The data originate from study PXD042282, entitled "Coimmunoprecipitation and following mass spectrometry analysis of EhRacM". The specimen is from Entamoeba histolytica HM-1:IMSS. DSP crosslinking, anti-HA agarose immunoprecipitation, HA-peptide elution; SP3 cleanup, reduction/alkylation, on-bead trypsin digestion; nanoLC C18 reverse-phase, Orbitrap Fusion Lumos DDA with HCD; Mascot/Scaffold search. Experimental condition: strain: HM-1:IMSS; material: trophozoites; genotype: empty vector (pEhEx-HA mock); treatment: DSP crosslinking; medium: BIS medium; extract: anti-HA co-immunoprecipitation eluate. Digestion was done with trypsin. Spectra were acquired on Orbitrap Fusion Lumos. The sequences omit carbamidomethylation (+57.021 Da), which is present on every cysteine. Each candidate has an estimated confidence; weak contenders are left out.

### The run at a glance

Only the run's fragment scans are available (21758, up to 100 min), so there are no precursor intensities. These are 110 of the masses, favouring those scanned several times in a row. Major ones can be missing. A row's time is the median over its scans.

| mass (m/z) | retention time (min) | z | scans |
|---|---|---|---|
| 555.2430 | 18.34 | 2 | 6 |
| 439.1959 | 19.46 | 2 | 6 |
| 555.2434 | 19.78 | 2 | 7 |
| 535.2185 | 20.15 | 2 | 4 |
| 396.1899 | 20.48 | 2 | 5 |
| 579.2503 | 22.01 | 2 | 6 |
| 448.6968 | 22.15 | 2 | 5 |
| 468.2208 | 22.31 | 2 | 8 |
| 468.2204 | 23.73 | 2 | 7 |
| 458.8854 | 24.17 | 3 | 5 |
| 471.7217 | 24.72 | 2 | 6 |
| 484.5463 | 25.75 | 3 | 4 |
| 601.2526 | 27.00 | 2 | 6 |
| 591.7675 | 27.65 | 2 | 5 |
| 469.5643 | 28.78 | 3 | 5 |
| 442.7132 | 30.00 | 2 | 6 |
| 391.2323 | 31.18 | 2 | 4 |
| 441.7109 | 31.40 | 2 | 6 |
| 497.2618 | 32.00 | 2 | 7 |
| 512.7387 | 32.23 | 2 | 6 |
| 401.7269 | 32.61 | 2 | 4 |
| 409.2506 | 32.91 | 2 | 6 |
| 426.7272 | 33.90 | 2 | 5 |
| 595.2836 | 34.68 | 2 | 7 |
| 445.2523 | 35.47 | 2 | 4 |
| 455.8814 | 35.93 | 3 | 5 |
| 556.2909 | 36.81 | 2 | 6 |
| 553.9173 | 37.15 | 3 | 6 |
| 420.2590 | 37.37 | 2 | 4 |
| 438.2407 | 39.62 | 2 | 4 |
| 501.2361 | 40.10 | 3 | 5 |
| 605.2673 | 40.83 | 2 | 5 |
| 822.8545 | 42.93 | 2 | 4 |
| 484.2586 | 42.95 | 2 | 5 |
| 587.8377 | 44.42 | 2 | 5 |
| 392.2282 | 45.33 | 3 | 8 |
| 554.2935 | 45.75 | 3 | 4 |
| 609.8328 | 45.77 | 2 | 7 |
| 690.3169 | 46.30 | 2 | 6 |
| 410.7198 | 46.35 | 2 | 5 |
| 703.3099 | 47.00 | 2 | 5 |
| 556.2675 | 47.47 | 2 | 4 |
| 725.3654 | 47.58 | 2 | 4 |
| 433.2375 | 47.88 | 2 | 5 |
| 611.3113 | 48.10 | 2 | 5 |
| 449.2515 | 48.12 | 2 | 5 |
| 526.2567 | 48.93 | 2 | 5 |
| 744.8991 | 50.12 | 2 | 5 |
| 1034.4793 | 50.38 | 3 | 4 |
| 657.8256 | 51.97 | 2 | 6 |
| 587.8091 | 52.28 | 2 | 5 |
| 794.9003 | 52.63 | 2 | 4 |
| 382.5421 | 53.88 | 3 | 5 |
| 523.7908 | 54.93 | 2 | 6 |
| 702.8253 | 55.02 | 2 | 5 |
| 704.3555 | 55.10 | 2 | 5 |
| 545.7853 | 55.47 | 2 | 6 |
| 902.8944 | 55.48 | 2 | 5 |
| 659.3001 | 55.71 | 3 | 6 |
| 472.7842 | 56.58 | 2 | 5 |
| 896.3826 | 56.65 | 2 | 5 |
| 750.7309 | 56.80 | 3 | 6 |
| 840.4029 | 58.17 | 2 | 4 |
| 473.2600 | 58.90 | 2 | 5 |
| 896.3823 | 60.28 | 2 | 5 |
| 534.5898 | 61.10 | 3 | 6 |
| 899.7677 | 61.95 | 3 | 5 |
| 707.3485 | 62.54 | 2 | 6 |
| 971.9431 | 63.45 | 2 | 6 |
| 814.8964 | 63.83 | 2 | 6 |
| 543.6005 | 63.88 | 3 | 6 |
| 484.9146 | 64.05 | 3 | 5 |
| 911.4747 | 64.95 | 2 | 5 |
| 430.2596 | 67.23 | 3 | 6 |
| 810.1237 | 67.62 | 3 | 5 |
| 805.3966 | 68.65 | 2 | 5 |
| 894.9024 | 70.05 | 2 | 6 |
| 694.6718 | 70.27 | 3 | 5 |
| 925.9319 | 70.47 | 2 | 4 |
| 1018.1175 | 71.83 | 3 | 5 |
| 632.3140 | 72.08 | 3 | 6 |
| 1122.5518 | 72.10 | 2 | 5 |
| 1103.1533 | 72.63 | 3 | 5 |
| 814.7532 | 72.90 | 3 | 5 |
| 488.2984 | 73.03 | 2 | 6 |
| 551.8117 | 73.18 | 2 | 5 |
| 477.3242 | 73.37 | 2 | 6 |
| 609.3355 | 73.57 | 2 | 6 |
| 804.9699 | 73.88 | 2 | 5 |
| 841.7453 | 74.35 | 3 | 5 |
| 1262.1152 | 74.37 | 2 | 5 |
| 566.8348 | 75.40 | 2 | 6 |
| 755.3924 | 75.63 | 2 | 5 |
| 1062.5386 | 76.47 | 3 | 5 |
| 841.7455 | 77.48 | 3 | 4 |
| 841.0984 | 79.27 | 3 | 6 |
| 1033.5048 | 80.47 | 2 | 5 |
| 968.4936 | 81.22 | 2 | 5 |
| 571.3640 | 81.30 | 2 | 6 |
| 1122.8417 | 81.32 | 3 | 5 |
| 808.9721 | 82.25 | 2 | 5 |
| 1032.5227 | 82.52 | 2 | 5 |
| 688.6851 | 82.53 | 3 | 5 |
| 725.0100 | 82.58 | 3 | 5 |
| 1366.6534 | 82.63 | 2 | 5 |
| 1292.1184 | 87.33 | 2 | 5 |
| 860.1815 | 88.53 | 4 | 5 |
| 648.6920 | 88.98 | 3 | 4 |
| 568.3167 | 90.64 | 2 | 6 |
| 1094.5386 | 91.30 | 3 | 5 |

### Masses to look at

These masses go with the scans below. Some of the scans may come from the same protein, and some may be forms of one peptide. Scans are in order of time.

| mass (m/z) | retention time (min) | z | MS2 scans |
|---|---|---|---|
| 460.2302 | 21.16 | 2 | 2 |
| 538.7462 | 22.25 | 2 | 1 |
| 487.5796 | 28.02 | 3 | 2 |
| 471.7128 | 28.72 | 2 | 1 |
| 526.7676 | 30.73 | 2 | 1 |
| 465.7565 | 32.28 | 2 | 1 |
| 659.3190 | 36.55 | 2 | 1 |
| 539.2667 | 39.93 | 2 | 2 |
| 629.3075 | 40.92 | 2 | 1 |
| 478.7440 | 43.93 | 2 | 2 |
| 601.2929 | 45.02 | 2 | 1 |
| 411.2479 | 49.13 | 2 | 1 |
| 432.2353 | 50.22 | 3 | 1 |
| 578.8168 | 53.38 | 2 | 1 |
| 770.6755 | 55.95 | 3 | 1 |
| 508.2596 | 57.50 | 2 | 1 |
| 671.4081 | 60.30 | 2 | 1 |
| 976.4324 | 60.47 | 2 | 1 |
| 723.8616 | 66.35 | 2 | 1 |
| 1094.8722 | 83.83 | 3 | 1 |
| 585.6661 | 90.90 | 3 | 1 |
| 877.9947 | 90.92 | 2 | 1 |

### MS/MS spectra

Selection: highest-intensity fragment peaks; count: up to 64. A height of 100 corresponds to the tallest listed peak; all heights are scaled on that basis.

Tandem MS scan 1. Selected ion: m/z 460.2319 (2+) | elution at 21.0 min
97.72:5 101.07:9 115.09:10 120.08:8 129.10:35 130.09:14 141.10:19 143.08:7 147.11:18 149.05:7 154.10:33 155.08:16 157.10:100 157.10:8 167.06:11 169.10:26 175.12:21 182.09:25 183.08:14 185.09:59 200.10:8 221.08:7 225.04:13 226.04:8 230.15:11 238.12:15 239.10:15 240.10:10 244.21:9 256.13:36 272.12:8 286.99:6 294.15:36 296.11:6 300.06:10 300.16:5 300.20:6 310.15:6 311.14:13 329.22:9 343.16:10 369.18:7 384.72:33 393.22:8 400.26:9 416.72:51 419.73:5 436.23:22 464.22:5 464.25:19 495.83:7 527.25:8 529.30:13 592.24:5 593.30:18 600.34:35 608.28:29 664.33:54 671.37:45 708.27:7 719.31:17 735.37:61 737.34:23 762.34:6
Marked peaks:
- 147.11: y1
- 294.15: y2
- 393.22: y3
- 464.25: y4
- 593.30: y5
- 664.33: y6
- 735.37: y7
- 416.72: y8(2+)
- 185.09: b2
- 256.13: b3
- 527.25: b6
- 129.10: y1-H2O
- 130.09: y1-NH3
- 230.15: y2-CH4SO
- 329.22: y3-CH4SO
- 400.26: y4-CH4SO
- 529.30: y5-CH4SO
- 600.34: y6-CH4SO
- 671.37: y7-CH4SO
- 384.72: y8-CH4SO(2+)
- 238.12: b3-H2O
- 157.10: a2
- 115.09: int(AA-CO)
- 141.10: int(PA-CO)
- 143.08: int(AA)
- 169.10: int(PA)
- 272.12: int(AAE)
- 300.16: int(EAV)
- 343.16: int(AAEA)
- 369.18: int(PAAE)
Top hit: SPAAEAVM(+15.99)K
Confidence: 0.99
Could also be: none in contention

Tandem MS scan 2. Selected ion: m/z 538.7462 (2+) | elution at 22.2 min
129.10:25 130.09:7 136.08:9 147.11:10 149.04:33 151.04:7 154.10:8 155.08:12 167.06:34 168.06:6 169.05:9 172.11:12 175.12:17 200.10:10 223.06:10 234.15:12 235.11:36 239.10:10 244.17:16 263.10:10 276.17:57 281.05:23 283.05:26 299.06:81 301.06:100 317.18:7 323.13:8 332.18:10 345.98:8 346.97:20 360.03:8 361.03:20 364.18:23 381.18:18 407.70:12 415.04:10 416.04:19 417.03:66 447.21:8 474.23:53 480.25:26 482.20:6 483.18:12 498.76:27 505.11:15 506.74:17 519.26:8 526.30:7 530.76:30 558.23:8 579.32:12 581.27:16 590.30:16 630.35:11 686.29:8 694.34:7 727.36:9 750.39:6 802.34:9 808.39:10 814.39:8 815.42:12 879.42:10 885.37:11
Marked peaks:
- 147.11: y1
- 244.17: y2
- 519.26: y4
- 590.30: y5
- 727.36: y6
- 364.18: y6(2+)
- 814.39: y7
- 407.70: y7(2+)
- 263.10: b2
- 558.23: b5
- 686.29: b6
- 129.10: y1-H2O
- 130.09: y1-NH3
- 526.30: y5-CH4SO
- 332.18: y6-CH4SO(2+)
- 750.39: y7-CH4SO
- 235.11: a2
- 506.74: precursor-CH4SO(2+)
Top hit: DFSHAQM(+15.99)PK
Confidence: 0.90
Could also be: none in contention

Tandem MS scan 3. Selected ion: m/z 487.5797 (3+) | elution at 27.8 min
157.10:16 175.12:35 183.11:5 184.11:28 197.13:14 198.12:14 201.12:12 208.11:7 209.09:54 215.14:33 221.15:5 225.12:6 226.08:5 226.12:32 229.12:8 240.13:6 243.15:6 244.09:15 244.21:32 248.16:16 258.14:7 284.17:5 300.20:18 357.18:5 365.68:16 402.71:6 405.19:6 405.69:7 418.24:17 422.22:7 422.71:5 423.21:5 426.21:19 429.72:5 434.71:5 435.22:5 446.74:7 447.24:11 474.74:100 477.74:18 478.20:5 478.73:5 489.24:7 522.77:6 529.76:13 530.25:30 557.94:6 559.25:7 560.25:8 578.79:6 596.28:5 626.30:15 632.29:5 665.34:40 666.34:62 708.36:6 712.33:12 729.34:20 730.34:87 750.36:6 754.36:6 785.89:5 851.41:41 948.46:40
Marked peaks:
- 175.12: y1
- 489.24: y4
- 626.30: y5
- 754.36: y6
- 851.41: y7
- 426.21: y7(2+)
- 948.46: y8
- 474.74: y8(2+)
- 596.28: y10(2+)
- 157.10: b2
- 529.76: y9-H2O(2+)
- 530.25: y9-NH3(2+)
- 477.74: b9-H2O(2+)
- 357.18: int(IDQ)
Top hit: GVIDQPPQHQGER
Confidence: 0.99
Could also be: none in contention

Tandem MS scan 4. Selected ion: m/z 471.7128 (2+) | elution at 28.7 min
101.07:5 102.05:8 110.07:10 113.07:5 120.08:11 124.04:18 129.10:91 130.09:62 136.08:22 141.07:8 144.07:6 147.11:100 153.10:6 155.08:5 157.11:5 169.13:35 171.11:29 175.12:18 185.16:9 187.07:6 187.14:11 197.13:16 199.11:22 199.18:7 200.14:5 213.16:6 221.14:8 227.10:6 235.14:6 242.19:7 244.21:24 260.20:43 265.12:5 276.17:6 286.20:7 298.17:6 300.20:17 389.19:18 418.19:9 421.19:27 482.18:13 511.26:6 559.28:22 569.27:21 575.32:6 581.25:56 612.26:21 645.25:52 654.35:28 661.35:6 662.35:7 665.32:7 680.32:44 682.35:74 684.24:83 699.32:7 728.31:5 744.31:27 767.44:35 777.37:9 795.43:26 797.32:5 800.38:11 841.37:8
Marked peaks:
- 175.12: y1
- 482.18: y3
- 645.25: y4
- 744.31: y5
- 841.37: y6
- 421.19: y6(2+)
- 199.11: b2
- 298.17: b3
- 157.11: y1-H2O
- 418.19: y3-CH4SO
- 581.25: y4-CH4SO
- 680.32: y5-CH4SO
- 777.37: y6-CH4SO
- 389.19: y6-CH4SO(2+)
- 171.11: a2
- 136.08: immonium Y
Top hit: TPVYCM(+15.99)R
Confidence: 0.99
Could also be: none in contention

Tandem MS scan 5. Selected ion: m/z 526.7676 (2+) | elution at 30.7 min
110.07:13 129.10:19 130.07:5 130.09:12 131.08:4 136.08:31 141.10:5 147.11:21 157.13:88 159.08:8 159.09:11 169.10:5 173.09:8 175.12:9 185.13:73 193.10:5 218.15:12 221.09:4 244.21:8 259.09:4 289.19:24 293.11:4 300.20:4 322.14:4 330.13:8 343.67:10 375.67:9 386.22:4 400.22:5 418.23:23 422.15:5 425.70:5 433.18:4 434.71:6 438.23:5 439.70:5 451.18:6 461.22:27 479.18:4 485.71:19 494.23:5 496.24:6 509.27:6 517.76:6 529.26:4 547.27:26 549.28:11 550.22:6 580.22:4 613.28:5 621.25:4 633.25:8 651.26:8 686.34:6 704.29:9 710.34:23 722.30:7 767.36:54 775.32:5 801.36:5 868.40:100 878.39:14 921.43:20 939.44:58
Marked peaks:
- 147.11: y1
- 218.15: y2
- 289.19: y3
- 418.23: y4
- 547.27: y5
- 710.34: y6
- 767.36: y7
- 868.40: y8
- 434.71: y8(2+)
- 939.44: y9
- 185.13: b2
- 129.10: y1-H2O
- 130.09: y1-NH3
- 400.22: y4-H2O
- 529.26: y5-H2O
- 375.67: y7-NH3(2+)
- 425.70: y8-H2O(2+)
- 921.43: y9-H2O
- 461.22: y9-H2O(2+)
- 157.13: a2
- 517.76: precursor-H2O(2+)
- 131.08: int(TG-CO)
- 159.08: int(TG)
- 173.09: int(AT)
- 193.10: int(GY-CO)
- 221.09: int(GY)
- 259.09: int(EE)
- 293.11: int(YE)
- 322.14: int(TGY)
- 330.13: int(EEA)
- 422.15: int(YEE)
- 451.18: int(TGYE)
- 479.18: int(GYEE)
- 136.08: immonium Y
Top hit: IATGYEEAAK
Confidence: 0.99
Could also be: none in contention

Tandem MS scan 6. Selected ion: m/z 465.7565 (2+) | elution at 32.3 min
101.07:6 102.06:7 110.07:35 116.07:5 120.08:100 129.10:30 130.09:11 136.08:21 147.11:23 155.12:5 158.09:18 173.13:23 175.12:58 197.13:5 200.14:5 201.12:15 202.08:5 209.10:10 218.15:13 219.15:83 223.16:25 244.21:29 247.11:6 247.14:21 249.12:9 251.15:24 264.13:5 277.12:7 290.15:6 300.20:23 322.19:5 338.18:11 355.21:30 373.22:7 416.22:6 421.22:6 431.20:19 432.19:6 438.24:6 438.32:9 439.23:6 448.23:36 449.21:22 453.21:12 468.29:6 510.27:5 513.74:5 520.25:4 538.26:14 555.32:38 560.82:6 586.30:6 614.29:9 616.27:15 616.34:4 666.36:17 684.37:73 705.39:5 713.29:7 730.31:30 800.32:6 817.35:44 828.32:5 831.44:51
Marked peaks:
- 147.11: y1
- 218.15: y2
- 355.21: y3
- 468.29: y4
- 555.32: y5
- 684.37: y6
- 831.44: y7
- 416.22: y7(2+)
- 247.14: b2
- 129.10: y1-H2O
- 130.09: y1-NH3
- 200.14: y2-H2O
- 201.12: y2-NH3
- 338.18: y3-NH3
- 666.36: y6-H2O
- 219.15: a2
- 209.10: int(HA)
- 223.16: int(LH-CO)
- 249.12: int(FE-CO)
- 251.15: int(LH)
- 277.12: int(FE)
- 322.19: int(LHA)
- 102.06: immonium E
- 110.07: immonium H
- 120.08: immonium F
Top hit: VFESLHAK
Confidence: 0.99
Could also be: none in contention
Another precursor seems to contribute: LSNYYDR, 2+, precursor 465.72. Ions: y1 175.12, y2 290.15, y3 453.21, y4 616.27, y5 730.31, y6 817.35

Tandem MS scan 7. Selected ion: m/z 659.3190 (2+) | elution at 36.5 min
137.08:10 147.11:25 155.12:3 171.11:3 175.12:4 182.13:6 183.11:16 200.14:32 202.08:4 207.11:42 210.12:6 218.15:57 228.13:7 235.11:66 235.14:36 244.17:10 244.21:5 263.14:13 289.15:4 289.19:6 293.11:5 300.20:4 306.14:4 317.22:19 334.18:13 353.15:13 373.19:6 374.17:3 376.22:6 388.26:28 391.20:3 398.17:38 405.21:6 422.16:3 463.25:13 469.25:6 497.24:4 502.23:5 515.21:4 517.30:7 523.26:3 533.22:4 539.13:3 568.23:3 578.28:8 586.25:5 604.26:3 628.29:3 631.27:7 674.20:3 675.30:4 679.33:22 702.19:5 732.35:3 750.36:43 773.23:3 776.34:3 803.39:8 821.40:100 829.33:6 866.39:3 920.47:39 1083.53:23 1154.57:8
Marked peaks:
- 147.11: y1
- 218.15: y2
- 289.19: y3
- 376.22: y4
- 463.25: y5
- 578.28: y6
- 679.33: y7
- 750.36: y8
- 821.40: y9
- 920.47: y10
- 1083.53: y11
- 1154.57: y12
- 235.11: b2
- 398.17: b3
- 497.24: b4
- 200.14: y2-H2O
- 732.35: y8-H2O
- 803.39: y9-H2O
- 207.11: a2
- 469.25: a4
- 171.11: int(VA)
- 235.14: int(YV-CO)
- 263.14: int(YV)
- 334.18: int(AYV)
- 405.21: int(AYVA)
Top hit: YAYVAATDSSAAK
Confidence: 0.99
Could also be: none in contention

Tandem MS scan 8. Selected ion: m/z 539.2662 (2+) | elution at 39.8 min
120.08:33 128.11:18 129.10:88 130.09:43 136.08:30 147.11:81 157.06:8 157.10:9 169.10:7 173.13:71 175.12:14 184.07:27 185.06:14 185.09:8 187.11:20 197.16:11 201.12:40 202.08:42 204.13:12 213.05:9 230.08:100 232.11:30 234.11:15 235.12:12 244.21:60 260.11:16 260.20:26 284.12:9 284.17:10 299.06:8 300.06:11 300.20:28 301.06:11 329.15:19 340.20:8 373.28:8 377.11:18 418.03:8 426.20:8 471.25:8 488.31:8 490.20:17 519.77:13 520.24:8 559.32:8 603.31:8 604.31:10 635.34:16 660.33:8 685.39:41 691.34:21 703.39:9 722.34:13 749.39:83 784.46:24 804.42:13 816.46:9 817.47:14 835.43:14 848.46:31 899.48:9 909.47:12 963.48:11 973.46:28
Marked peaks:
- 147.11: y1
- 260.20: y2
- 373.28: y3
- 488.31: y4
- 635.34: y5
- 749.39: y6
- 848.46: y7
- 963.48: y8
- 230.08: b2
- 329.15: b3
- 129.10: y1-H2O
- 130.09: y1-NH3
- 685.39: y6-CH4SO
- 784.46: y7-CH4SO
- 899.48: y8-CH4SO
- 213.05: b2-NH3
- 202.08: a2
- 377.11: int(NM(+15.99)D)
- 490.20: int(NM(+15.99)DL)
Top hit: NDVNM(+15.99)DLIK
Confidence: 0.99
Could also be: none in contention

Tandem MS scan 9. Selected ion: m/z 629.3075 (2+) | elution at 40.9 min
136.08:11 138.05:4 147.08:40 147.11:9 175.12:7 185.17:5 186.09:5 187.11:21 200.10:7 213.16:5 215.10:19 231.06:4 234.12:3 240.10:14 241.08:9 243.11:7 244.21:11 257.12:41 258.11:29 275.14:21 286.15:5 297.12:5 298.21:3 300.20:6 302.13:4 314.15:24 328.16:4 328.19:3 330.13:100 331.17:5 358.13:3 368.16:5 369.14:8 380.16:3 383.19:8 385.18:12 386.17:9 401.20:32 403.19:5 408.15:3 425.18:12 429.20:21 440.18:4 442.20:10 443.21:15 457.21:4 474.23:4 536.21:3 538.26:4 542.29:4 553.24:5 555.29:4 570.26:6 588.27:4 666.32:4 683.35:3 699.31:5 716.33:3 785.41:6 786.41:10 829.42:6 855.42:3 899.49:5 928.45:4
Marked peaks:
- 147.08: y1
- 275.14: y2
- 403.19: y3
- 474.23: y4
- 588.27: y5
- 716.33: y7
- 829.42: y8
- 215.10: b2
- 330.13: b3
- 429.20: b4
- 542.29: b5
- 855.42: b9
- 257.12: y2-H2O
- 258.11: y2-NH3
- 385.18: y3-H2O
- 386.17: y3-NH3
- 457.21: y4-NH3
- 699.31: y7-NH3
- 187.11: a2
- 302.13: a3
- 401.20: a4
- 185.17: int(VI-CO)
- 186.09: int(AN)
- 200.10: int(AQ)
- 213.16: int(VI)
- 231.06: int(DD)
- 243.11: int(GAN)
- 314.15: int(NAQ)
- 328.16: int(AQQ)
- 328.19: int(DVI)
- 442.20: int(NAQQ)
- 443.21: int(DDVI)
Top hit: VDDVIGANAQQQ
Confidence: 0.99
Could also be: none in contention

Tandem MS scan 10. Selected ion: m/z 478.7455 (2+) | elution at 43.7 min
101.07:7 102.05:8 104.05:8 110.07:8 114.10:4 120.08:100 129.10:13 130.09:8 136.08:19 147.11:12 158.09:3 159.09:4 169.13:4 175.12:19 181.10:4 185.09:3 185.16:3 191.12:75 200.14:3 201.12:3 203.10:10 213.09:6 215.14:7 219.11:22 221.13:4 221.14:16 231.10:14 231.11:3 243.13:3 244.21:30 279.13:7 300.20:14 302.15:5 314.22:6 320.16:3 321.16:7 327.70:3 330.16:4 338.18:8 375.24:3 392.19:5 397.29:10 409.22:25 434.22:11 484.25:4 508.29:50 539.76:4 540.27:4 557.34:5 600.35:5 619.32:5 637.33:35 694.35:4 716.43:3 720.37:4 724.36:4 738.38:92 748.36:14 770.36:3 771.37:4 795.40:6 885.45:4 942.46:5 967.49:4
Marked peaks:
- 175.12: y1
- 338.18: y2
- 409.22: y3
- 508.29: y4
- 637.33: y5
- 738.38: y6
- 885.45: y7
- 219.11: b2
- 320.16: b3
- 158.09: y1-NH3
- 321.16: y2-NH3
- 392.19: y3-NH3
- 720.37: y6-H2O
- 434.22: y7-H2O(2+)
- 302.15: b3-H2O
- 191.12: a2
- 203.10: int(TE-CO)
- 213.09: int(TE-H2O)
- 231.10: int(TE)
- 330.16: int(TEV)
- 102.05: immonium E
- 120.08: immonium F
- 136.08: immonium Y
Top hit: AFTEVAYR
Confidence: 0.99
Could also be: none in contention

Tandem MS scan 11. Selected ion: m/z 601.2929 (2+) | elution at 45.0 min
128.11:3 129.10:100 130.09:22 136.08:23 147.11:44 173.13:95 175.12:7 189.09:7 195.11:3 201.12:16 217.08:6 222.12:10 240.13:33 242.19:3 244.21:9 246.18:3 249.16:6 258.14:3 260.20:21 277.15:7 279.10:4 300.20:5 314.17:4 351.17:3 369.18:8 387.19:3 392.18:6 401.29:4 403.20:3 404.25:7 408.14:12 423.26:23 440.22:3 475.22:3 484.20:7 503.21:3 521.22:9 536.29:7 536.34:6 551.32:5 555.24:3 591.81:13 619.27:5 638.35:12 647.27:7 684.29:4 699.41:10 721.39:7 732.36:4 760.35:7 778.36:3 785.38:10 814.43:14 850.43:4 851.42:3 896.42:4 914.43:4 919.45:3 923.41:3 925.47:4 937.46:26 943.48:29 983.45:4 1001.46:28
Marked peaks:
- 147.11: y1
- 246.18: y2
- 404.25: y4
- 551.32: y5
- 638.35: y6
- 785.38: y7
- 914.43: y8
- 1001.46: y9
- 201.12: b2
- 129.10: y1-H2O
- 130.09: y1-NH3
- 721.39: y7-CH4SO
- 850.43: y8-CH4SO
- 896.42: y8-H2O
- 937.46: y9-CH4SO
- 983.45: y9-H2O
- 173.13: a2
Top hit: SISEM(+15.99)SFGTVK
Confidence: 0.99
Could also be: none in contention
Another precursor seems to contribute: EKEDYIYLK, 2+, precursor 600.81. Ions: b2 258.14, y2 260.20, b3 387.19, y3 423.26, y4 536.34, y5 699.41, b6 778.36, y6 814.43, y7 943.48

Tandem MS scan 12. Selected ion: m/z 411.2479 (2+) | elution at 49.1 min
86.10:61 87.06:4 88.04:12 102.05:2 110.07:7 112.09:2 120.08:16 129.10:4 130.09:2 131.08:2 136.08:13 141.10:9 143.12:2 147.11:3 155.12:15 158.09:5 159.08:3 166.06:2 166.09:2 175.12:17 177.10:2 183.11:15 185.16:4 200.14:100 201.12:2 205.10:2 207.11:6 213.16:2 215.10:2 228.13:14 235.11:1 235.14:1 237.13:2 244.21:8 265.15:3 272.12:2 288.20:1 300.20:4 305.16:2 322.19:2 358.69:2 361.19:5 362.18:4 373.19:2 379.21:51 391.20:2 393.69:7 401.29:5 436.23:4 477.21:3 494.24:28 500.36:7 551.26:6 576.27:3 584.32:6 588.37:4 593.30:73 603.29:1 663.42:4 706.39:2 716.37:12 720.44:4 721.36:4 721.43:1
Marked peaks:
- 175.12: y1
- 288.20: y2
- 401.29: y3
- 500.36: y4
- 663.42: y5
- 720.44: y6
- 159.08: b2
- 158.09: y1-NH3
- 131.08: a2
- 86.10: immonium L/I
- 112.09: immonium R-NH3
- 136.08: immonium Y
Top hit: TGYVILR
Confidence: 0.99
Could also be: none in contention
Another precursor seems to contribute: NIVDGFR, 2+, precursor 410.72. Ions: b2 228.13, y2 322.19, y3 379.21, y4 494.24, y5 593.30, y6 706.39

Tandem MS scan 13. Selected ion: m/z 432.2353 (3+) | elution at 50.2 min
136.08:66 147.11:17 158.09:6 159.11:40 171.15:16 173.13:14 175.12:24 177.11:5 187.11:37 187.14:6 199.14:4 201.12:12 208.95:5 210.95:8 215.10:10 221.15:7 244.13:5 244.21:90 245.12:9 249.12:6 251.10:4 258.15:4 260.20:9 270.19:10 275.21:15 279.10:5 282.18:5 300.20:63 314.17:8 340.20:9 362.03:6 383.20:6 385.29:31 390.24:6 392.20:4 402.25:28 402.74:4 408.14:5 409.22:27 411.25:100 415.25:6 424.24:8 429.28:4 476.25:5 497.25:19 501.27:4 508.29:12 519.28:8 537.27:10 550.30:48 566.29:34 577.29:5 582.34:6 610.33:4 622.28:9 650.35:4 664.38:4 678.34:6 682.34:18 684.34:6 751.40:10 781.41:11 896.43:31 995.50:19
Marked peaks:
- 147.11: y1
- 275.21: y2
- 390.24: y3
- 519.28: y4
- 682.34: y5
- 781.41: y6
- 896.43: y7
- 995.50: y8
- 201.12: b2
- 187.11: y3-NH3(2+)
- 501.27: y4-H2O
- 282.18: b3-H2O
- 173.13: a2
- 314.17: int(VVD)
- 408.14: int(YED)
- 136.08: immonium Y
Top hit: LSVVDVYEDKK
Confidence: 0.99
Could also be: none in contention

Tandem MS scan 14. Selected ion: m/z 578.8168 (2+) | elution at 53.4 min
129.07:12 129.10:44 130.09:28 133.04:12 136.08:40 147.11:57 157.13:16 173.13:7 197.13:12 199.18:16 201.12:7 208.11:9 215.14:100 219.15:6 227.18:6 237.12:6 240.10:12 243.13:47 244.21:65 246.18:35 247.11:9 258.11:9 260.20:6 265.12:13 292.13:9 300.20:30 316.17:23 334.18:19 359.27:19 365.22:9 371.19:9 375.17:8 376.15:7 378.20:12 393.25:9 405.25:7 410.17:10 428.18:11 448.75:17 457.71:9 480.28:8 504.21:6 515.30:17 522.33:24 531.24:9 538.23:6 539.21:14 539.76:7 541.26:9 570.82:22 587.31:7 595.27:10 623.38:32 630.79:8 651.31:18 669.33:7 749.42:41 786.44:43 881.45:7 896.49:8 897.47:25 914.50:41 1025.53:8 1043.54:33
Marked peaks:
- 147.11: y1
- 246.18: y2
- 359.27: y3
- 522.33: y4
- 623.38: y5
- 786.44: y6
- 914.50: y7
- 1043.54: y8
- 243.13: b2
- 371.19: b3
- 129.10: y1-H2O
- 130.09: y1-NH3
- 896.49: y7-H2O
- 897.47: y7-NH3
- 448.75: y7-H2O(2+)
- 1025.53: y8-H2O
- 215.14: a2
- 237.12: int(YT-CO)
- 240.10: int(EQ-H2O)
- 247.11: int(YT-H2O)
- 258.11: int(EQ)
- 265.12: int(YT)
- 292.13: int(QY)
- 378.20: int(TYL)
- 410.17: int(YTY-H2O)
- 428.18: int(YTY)
- 541.26: int(YTYL)
- 136.08: immonium Y
Top hit: IEQYTYLVK
Confidence: 0.99
Could also be: none in contention

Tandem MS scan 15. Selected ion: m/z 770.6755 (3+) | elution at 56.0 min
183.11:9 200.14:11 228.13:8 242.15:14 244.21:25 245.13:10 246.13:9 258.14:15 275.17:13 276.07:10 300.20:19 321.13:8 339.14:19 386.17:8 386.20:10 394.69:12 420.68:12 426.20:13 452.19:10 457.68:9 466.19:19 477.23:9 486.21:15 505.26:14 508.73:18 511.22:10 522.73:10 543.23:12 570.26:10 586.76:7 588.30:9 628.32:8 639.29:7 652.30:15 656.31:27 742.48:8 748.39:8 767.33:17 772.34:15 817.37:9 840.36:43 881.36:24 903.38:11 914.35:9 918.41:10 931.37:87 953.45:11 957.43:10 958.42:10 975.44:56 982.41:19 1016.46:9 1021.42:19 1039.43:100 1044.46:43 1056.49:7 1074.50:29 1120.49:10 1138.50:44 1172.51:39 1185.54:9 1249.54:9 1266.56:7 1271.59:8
Marked peaks:
- 275.17: y2
- 505.26: y4
- 652.30: y5
- 767.33: y6
- 881.36: y7
- 982.41: y8
- 1039.43: y9
- 1138.50: y10
- 1266.56: y11
- 339.14: b3
- 486.21: b4
- 543.23: b5
- 656.31: b6
- 386.17: b7(2+)
- 931.37: b8
- 466.19: b8(2+)
- 1044.46: b9
- 522.73: b9(2+)
- 1172.51: b10
- 586.76: b10(2+)
- 1271.59: b11
- 772.34: b14(2+)
- 903.38: b16(2+)
- 258.14: y2-NH3
- 386.20: y3-H2O
- 588.30: y5-CH4SO
- 817.37: y7-CH4SO
- 918.41: y8-CH4SO
- 975.44: y9-CH4SO
- 1021.42: y9-H2O
- 511.22: y9-H2O(2+)
- 1074.50: y10-CH4SO
- 1120.49: y10-H2O
- 1249.54: y11-NH3
- 321.13: b3-H2O
- 639.29: b6-NH3
- 914.35: b8-NH3
- 457.68: b8-NH3(2+)
- 628.32: a6
- 1016.46: a9
- 200.14: int(QV-CO)
- 228.13: int(QV)
- 242.15: int(LQ)
- 276.07: int(DC)
Top hit: NSHFGIDCLQVGTNDM(+15.99)TEQK
Confidence: 0.99
Could also be: none in contention

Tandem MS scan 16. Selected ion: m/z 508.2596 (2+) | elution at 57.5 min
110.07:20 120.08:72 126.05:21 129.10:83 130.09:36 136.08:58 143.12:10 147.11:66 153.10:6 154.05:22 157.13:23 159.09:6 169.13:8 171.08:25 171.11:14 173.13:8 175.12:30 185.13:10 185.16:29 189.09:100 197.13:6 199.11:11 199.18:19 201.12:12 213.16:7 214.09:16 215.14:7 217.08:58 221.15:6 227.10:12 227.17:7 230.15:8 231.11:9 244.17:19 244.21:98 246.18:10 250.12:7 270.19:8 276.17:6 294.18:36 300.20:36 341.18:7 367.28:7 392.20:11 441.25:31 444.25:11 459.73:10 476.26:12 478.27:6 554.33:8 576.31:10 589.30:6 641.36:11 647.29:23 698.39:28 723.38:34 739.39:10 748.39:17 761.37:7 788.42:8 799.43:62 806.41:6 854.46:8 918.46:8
Marked peaks:
- 147.11: y1
- 294.18: y2
- 441.25: y3
- 554.33: y4
- 641.36: y5
- 698.39: y6
- 799.43: y7
- 217.08: b2
- 129.10: y1-H2O
- 130.09: y1-NH3
- 276.17: y2-H2O
- 341.18: y6-NH3(2+)
- 189.09: a2
- 120.08: immonium F
Top hit: SETGSIFFK
Confidence: 0.99
Could also be: none in contention

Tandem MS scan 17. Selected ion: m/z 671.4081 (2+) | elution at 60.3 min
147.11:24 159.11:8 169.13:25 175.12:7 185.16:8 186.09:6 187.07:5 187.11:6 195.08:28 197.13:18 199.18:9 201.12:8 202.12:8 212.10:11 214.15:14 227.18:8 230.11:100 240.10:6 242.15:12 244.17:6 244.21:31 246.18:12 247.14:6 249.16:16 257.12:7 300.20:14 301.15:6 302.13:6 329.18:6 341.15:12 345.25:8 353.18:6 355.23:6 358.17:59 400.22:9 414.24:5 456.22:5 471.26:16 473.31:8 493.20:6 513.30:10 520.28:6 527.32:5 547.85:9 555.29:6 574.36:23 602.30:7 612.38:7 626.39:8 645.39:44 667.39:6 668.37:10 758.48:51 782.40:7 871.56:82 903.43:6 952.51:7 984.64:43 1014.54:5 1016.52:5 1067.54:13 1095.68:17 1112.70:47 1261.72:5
Marked peaks:
- 147.11: y1
- 246.18: y2
- 345.25: y3
- 473.31: y4
- 574.36: y5
- 645.39: y6
- 758.48: y7
- 871.56: y8
- 984.64: y9
- 1112.70: y10
- 230.11: b2
- 358.17: b3
- 471.26: b4
- 1095.68: y10-NH3
- 547.85: y10-H2O(2+)
- 612.38: y11-NH3(2+)
- 212.10: b2-H2O
- 341.15: b3-NH3
- 202.12: a2
- 199.18: int(IL-CO)
- 214.15: int(QI-CO)
- 227.18: int(IL)
- 242.15: int(QI)
- 257.12: int(QQ)
- 301.15: int(ATQ)
- 329.18: int(TQV)
- 355.23: int(QIL)
- 400.22: int(ATQV)
- 414.24: int(LATQ)
Top hit: TQQILLATQVVK
Confidence: 0.99
Could also be: none in contention

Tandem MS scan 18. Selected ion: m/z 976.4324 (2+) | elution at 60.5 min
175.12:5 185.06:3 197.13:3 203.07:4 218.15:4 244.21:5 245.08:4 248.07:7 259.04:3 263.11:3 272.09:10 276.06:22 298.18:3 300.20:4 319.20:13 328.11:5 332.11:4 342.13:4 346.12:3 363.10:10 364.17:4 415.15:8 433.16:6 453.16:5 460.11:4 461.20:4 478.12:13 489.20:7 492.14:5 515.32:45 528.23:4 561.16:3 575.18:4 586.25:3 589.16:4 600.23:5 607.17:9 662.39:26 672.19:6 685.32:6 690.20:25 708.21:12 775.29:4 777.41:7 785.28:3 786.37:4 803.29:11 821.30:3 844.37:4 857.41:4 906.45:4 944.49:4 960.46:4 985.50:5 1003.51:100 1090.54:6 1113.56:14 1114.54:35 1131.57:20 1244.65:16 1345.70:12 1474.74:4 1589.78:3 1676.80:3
Marked peaks:
- 218.15: y2
- 319.20: y3
- 515.32: y5
- 662.39: y6
- 777.41: y7
- 906.45: y8
- 1003.51: y9
- 1131.57: y10
- 1244.65: y11
- 1345.70: y12
- 1474.74: y13
- 1589.78: y14
- 1676.80: y15
- 276.06: b2
- 363.10: b3
- 478.12: b4
- 607.17: b5
- 708.21: b6
- 821.30: b7
- 985.50: y9-H2O
- 1113.56: y10-H2O
- 1114.54: y10-NH3
- 460.11: b4-H2O
- 589.16: b5-H2O
- 690.20: b6-H2O
- 803.29: b7-H2O
- 248.07: a2
- 185.06: int(SD-H2O)
- 197.13: int(PV)
- 203.07: int(SD)
- 245.08: int(DE)
- 263.11: int(DF)
- 298.18: int(PVT)
- 328.11: int(DET-H2O)
- 332.11: int(SDE)
- 342.13: int(PED)
- 346.12: int(DET)
- 433.16: int(SDET)
- 489.20: int(PEDF)
- 492.14: int(CSDE)
- 586.25: int(PEDFP)
- 685.32: int(PEDFPV)
Top hit: DCSDETIQPEDFPVTAK
Confidence: 0.99
Could also be: none in contention

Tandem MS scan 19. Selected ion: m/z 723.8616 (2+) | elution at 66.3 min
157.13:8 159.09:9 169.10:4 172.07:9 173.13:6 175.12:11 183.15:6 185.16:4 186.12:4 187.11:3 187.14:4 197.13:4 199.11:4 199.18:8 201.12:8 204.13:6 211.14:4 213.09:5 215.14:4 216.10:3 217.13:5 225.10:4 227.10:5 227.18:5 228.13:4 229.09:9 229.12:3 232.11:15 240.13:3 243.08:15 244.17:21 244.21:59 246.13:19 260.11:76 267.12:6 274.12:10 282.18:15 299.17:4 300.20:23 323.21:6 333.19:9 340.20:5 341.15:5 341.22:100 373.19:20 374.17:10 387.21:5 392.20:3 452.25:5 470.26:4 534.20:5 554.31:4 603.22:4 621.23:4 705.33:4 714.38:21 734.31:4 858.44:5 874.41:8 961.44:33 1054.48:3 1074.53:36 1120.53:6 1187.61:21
Marked peaks:
- 244.17: y2
- 341.22: y3
- 470.26: y4
- 714.38: y6
- 874.41: y7
- 961.44: y8
- 1074.53: y9
- 1187.61: y10
- 260.11: b2
- 373.19: b3
- 323.21: y3-H2O
- 452.25: y4-H2O
- 232.11: a2
- 173.13: int(LS-CO)
- 199.11: int(EP-CO)
- 199.18: int(IL-CO)
- 201.12: int(LS)
- 227.10: int(EP)
- 227.18: int(IL)
- 246.13: int(CI-CO)
- 274.12: int(CI)
- 374.17: int(PFE)
- 387.21: int(CIL)
- 534.20: int(CPFE)
Top hit: VCILSCPFEPPK
Confidence: 0.99
Could also be: none in contention

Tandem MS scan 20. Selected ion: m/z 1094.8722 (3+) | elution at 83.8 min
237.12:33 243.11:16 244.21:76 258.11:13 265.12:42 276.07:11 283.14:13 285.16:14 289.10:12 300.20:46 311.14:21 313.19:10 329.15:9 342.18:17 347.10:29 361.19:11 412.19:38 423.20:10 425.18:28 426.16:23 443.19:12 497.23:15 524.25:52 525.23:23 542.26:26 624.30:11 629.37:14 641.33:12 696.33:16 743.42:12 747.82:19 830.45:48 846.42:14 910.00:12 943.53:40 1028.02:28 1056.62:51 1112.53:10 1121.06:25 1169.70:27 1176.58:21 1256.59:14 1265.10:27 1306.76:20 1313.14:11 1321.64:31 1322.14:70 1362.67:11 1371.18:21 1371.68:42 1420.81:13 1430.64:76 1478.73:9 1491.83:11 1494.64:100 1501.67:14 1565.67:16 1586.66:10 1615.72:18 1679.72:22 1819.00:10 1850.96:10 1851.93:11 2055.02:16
Marked peaks:
- 629.37: y6
- 743.42: y7
- 830.45: y8
- 943.53: y9
- 1056.62: y10
- 1169.70: y11
- 1306.76: y12
- 1420.81: y13
- 1491.83: y14
- 2055.02: y19
- 1028.02: y19(2+)
- 1121.06: y20(2+)
- 1265.10: y22(2+)
- 1321.64: y23(2+)
- 1371.18: y24(2+)
- 258.11: b3
- 329.15: b4
- 443.19: b5
- 542.26: b6
- 641.33: b7
- 1176.58: y21-NH3(2+)
- 1256.59: y22-NH3(2+)
- 1313.14: y23-NH3(2+)
- 1362.67: y24-NH3(2+)
- 311.14: b4-H2O
- 425.18: b5-H2O
- 426.16: b5-NH3
- 524.25: b6-H2O
- 525.23: b6-NH3
- 624.30: b7-NH3
- 243.11: int(GAN)
- 285.16: int(ANV)
- 289.10: int(CQ)
- 313.19: int(NVV)
- 342.18: int(GANV)
- 1322.14: y23(2+) 13C
- 1371.68: y24(2+) 13C
Top hit: EAGANVVLCQWGFDDEANHLLLSNGINAVR
Confidence: 0.99
Could also be: none in contention

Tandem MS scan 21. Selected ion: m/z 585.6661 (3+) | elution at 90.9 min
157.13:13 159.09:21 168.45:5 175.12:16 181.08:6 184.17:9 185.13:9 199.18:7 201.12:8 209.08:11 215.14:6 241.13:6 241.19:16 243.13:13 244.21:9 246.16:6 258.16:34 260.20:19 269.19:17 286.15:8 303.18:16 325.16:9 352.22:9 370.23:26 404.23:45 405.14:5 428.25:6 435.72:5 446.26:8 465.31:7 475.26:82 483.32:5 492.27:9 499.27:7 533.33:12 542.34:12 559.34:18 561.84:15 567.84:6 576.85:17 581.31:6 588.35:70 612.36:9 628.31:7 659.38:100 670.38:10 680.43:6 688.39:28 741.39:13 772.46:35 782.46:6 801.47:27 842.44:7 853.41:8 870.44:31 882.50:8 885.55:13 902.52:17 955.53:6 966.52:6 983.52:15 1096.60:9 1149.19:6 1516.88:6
Marked peaks:
- 175.12: y1
- 246.16: y2
- 303.18: y3
- 404.23: y4
- 475.26: y5
- 588.35: y6
- 659.38: y7
- 772.46: y8
- 885.55: y9
- 286.15: b2
- 499.27: b5
- 628.31: b6
- 741.39: b7
- 870.44: b8
- 983.52: b9
- 1096.60: b10
- 325.16: b3-H2O
- 258.16: a2
- 842.44: a8
- 955.53: a9
- 157.13: int(LA-CO)
- 185.13: int(LA)
- 215.14: int(EL-CO)
- 243.13: int(EL)
- 159.09: immonium W
Top hit: WVGGVELELLAIATGAR
Confidence: 0.99
Could also be: none in contention

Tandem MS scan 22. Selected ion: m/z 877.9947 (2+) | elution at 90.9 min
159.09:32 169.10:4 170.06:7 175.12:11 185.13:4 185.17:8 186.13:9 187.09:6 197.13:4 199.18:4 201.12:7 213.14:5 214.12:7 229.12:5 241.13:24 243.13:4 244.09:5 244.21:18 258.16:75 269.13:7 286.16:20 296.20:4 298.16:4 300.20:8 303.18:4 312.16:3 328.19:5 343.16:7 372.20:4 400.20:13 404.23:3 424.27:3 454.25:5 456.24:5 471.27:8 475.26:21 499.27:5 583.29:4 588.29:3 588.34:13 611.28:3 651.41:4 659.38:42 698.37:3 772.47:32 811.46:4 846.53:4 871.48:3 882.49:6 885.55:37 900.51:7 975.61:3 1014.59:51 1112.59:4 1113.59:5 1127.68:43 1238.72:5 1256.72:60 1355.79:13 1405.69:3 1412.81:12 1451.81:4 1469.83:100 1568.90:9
Same neutral mass as scan 21, in a different charge state and at about the same time. Recurring here: scan 21's y1, y3, y4, y5, y6, y7, y8 and y9.
Marked peaks:
- 175.12: y1
- 303.18: y3
- 404.23: y4
- 475.26: y5
- 588.34: y6
- 659.38: y7
- 772.47: y8
- 885.55: y9
- 1014.59: y10
- 1127.68: y11
- 1256.72: y12
- 1355.79: y13
- 1412.81: y14
- 1469.83: y15
- 1568.90: y16
- 286.16: b2
- 400.20: b4
- 499.27: b5
- 1238.72: y12-H2O
- 1451.81: y15-H2O
- 258.16: a2
- 372.20: a4
- 471.27: a5
- 185.13: int(LA)
- 201.12: int(VE-CO)
- 214.12: int(VGG)
- 229.12: int(VE)
- 243.13: int(EL)
- 343.16: int(GGVE)
- 159.09: immonium W
Top hit: WVGGVELELLAIATGAR
Confidence: 0.99
Could also be: none in contention

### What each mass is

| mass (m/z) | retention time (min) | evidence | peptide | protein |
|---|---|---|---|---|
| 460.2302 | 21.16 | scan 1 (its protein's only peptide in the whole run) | SPAAEAVM(+15.99)K | acid phosphatase (C4LVM2) (rests on one peptide) |
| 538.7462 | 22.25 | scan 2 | DFSHAQM(+15.99)PK | T-complex protein 1 subunit epsilon (C4LW96) |
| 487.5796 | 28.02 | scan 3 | GVIDQPPQHQGER | WD domain containing protein (C4M1D0) |
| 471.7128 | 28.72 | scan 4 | TPVYCM(+15.99)R | WD domain containing protein (C4M1D0) |
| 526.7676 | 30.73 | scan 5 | IATGYEEAAK | T-complex protein 1 subunit epsilon (C4LW96) |
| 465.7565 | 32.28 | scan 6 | VFESLHAK | T-complex protein 1 subunit epsilon (C4LW96) |
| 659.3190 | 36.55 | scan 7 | YAYVAATDSSAAK | Transmembrane protein (C4M3L7) |
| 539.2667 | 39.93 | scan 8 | NDVNM(+15.99)DLIK | T-complex protein 1 subunit epsilon (C4LW96) |
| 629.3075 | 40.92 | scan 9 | VDDVIGANAQQQ | T-complex protein 1 subunit epsilon (C4LW96) |
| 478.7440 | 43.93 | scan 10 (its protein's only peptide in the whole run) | AFTEVAYR | Tetraspanin family protein (C4M9D7) (rests on one peptide) |
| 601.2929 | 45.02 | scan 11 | SISEM(+15.99)SFGTVK | T-complex protein 1 subunit epsilon (C4LW96) |
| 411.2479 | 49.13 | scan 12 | TGYVILR | Ferric oxidoreductase domain-containing protein (C4M1C2) |
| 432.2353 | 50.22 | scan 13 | LSVVDVYEDKK | Transmembrane protein (C4M3L7) |
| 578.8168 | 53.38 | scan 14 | IEQYTYLVK | Transmembrane protein (C4M3L7) |
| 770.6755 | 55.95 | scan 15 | NSHFGIDCLQVGTNDM(+15.99)TEQK | T-complex protein 1 subunit epsilon (C4LW96) |
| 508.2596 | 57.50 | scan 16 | SETGSIFFK | Ferric oxidoreductase domain-containing protein (C4M1C2) |
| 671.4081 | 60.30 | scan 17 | TQQILLATQVVK | T-complex protein 1 subunit epsilon (C4LW96) |
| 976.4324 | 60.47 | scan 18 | DCSDETIQPEDFPVTAK | Transmembrane protein (C4M3L7) |
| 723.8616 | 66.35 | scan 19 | VCILSCPFEPPK | T-complex protein 1 subunit epsilon (C4LW96) |
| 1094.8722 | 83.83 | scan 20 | EAGANVVLCQWGFDDEANHLLLSNGINAVR | T-complex protein 1 subunit epsilon (C4LW96) |
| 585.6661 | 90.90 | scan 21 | WVGGVELELLAIATGAR | T-complex protein 1 subunit epsilon (C4LW96) |
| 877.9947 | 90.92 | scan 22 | WVGGVELELLAIATGAR | T-complex protein 1 subunit epsilon (C4LW96) |

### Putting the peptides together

- Scans 2, 5, 6, 8, 9, 11, 15, 17, 19, 20, 21 and 22: 11 peptides of T-complex protein 1 subunit epsilon (EHI_155450, C4LW96). These scans cover residues 130-139, 197-205, 228-236, 243-254, 289-335, 353-363, 481-520 and 525-536 of its 536 residues.
- Scans 3 and 4: 2 peptides of WD domain containing protein (EHI_170080, C4M1D0). These scans cover residues 41-53 and 119-125 of its 460 residues.
- Scans 7, 13, 14 and 18: 4 peptides of Transmembrane protein (EHI_109990, C4M3L7). These scans cover residues 28-38 and 50-88 of its 236 residues.
- Scans 12 and 16: 2 peptides of Ferric oxidoreductase domain-containing protein (EHI_170000, C4M1C2). These scans cover residues 83-91 and 256-262 of its 533 residues.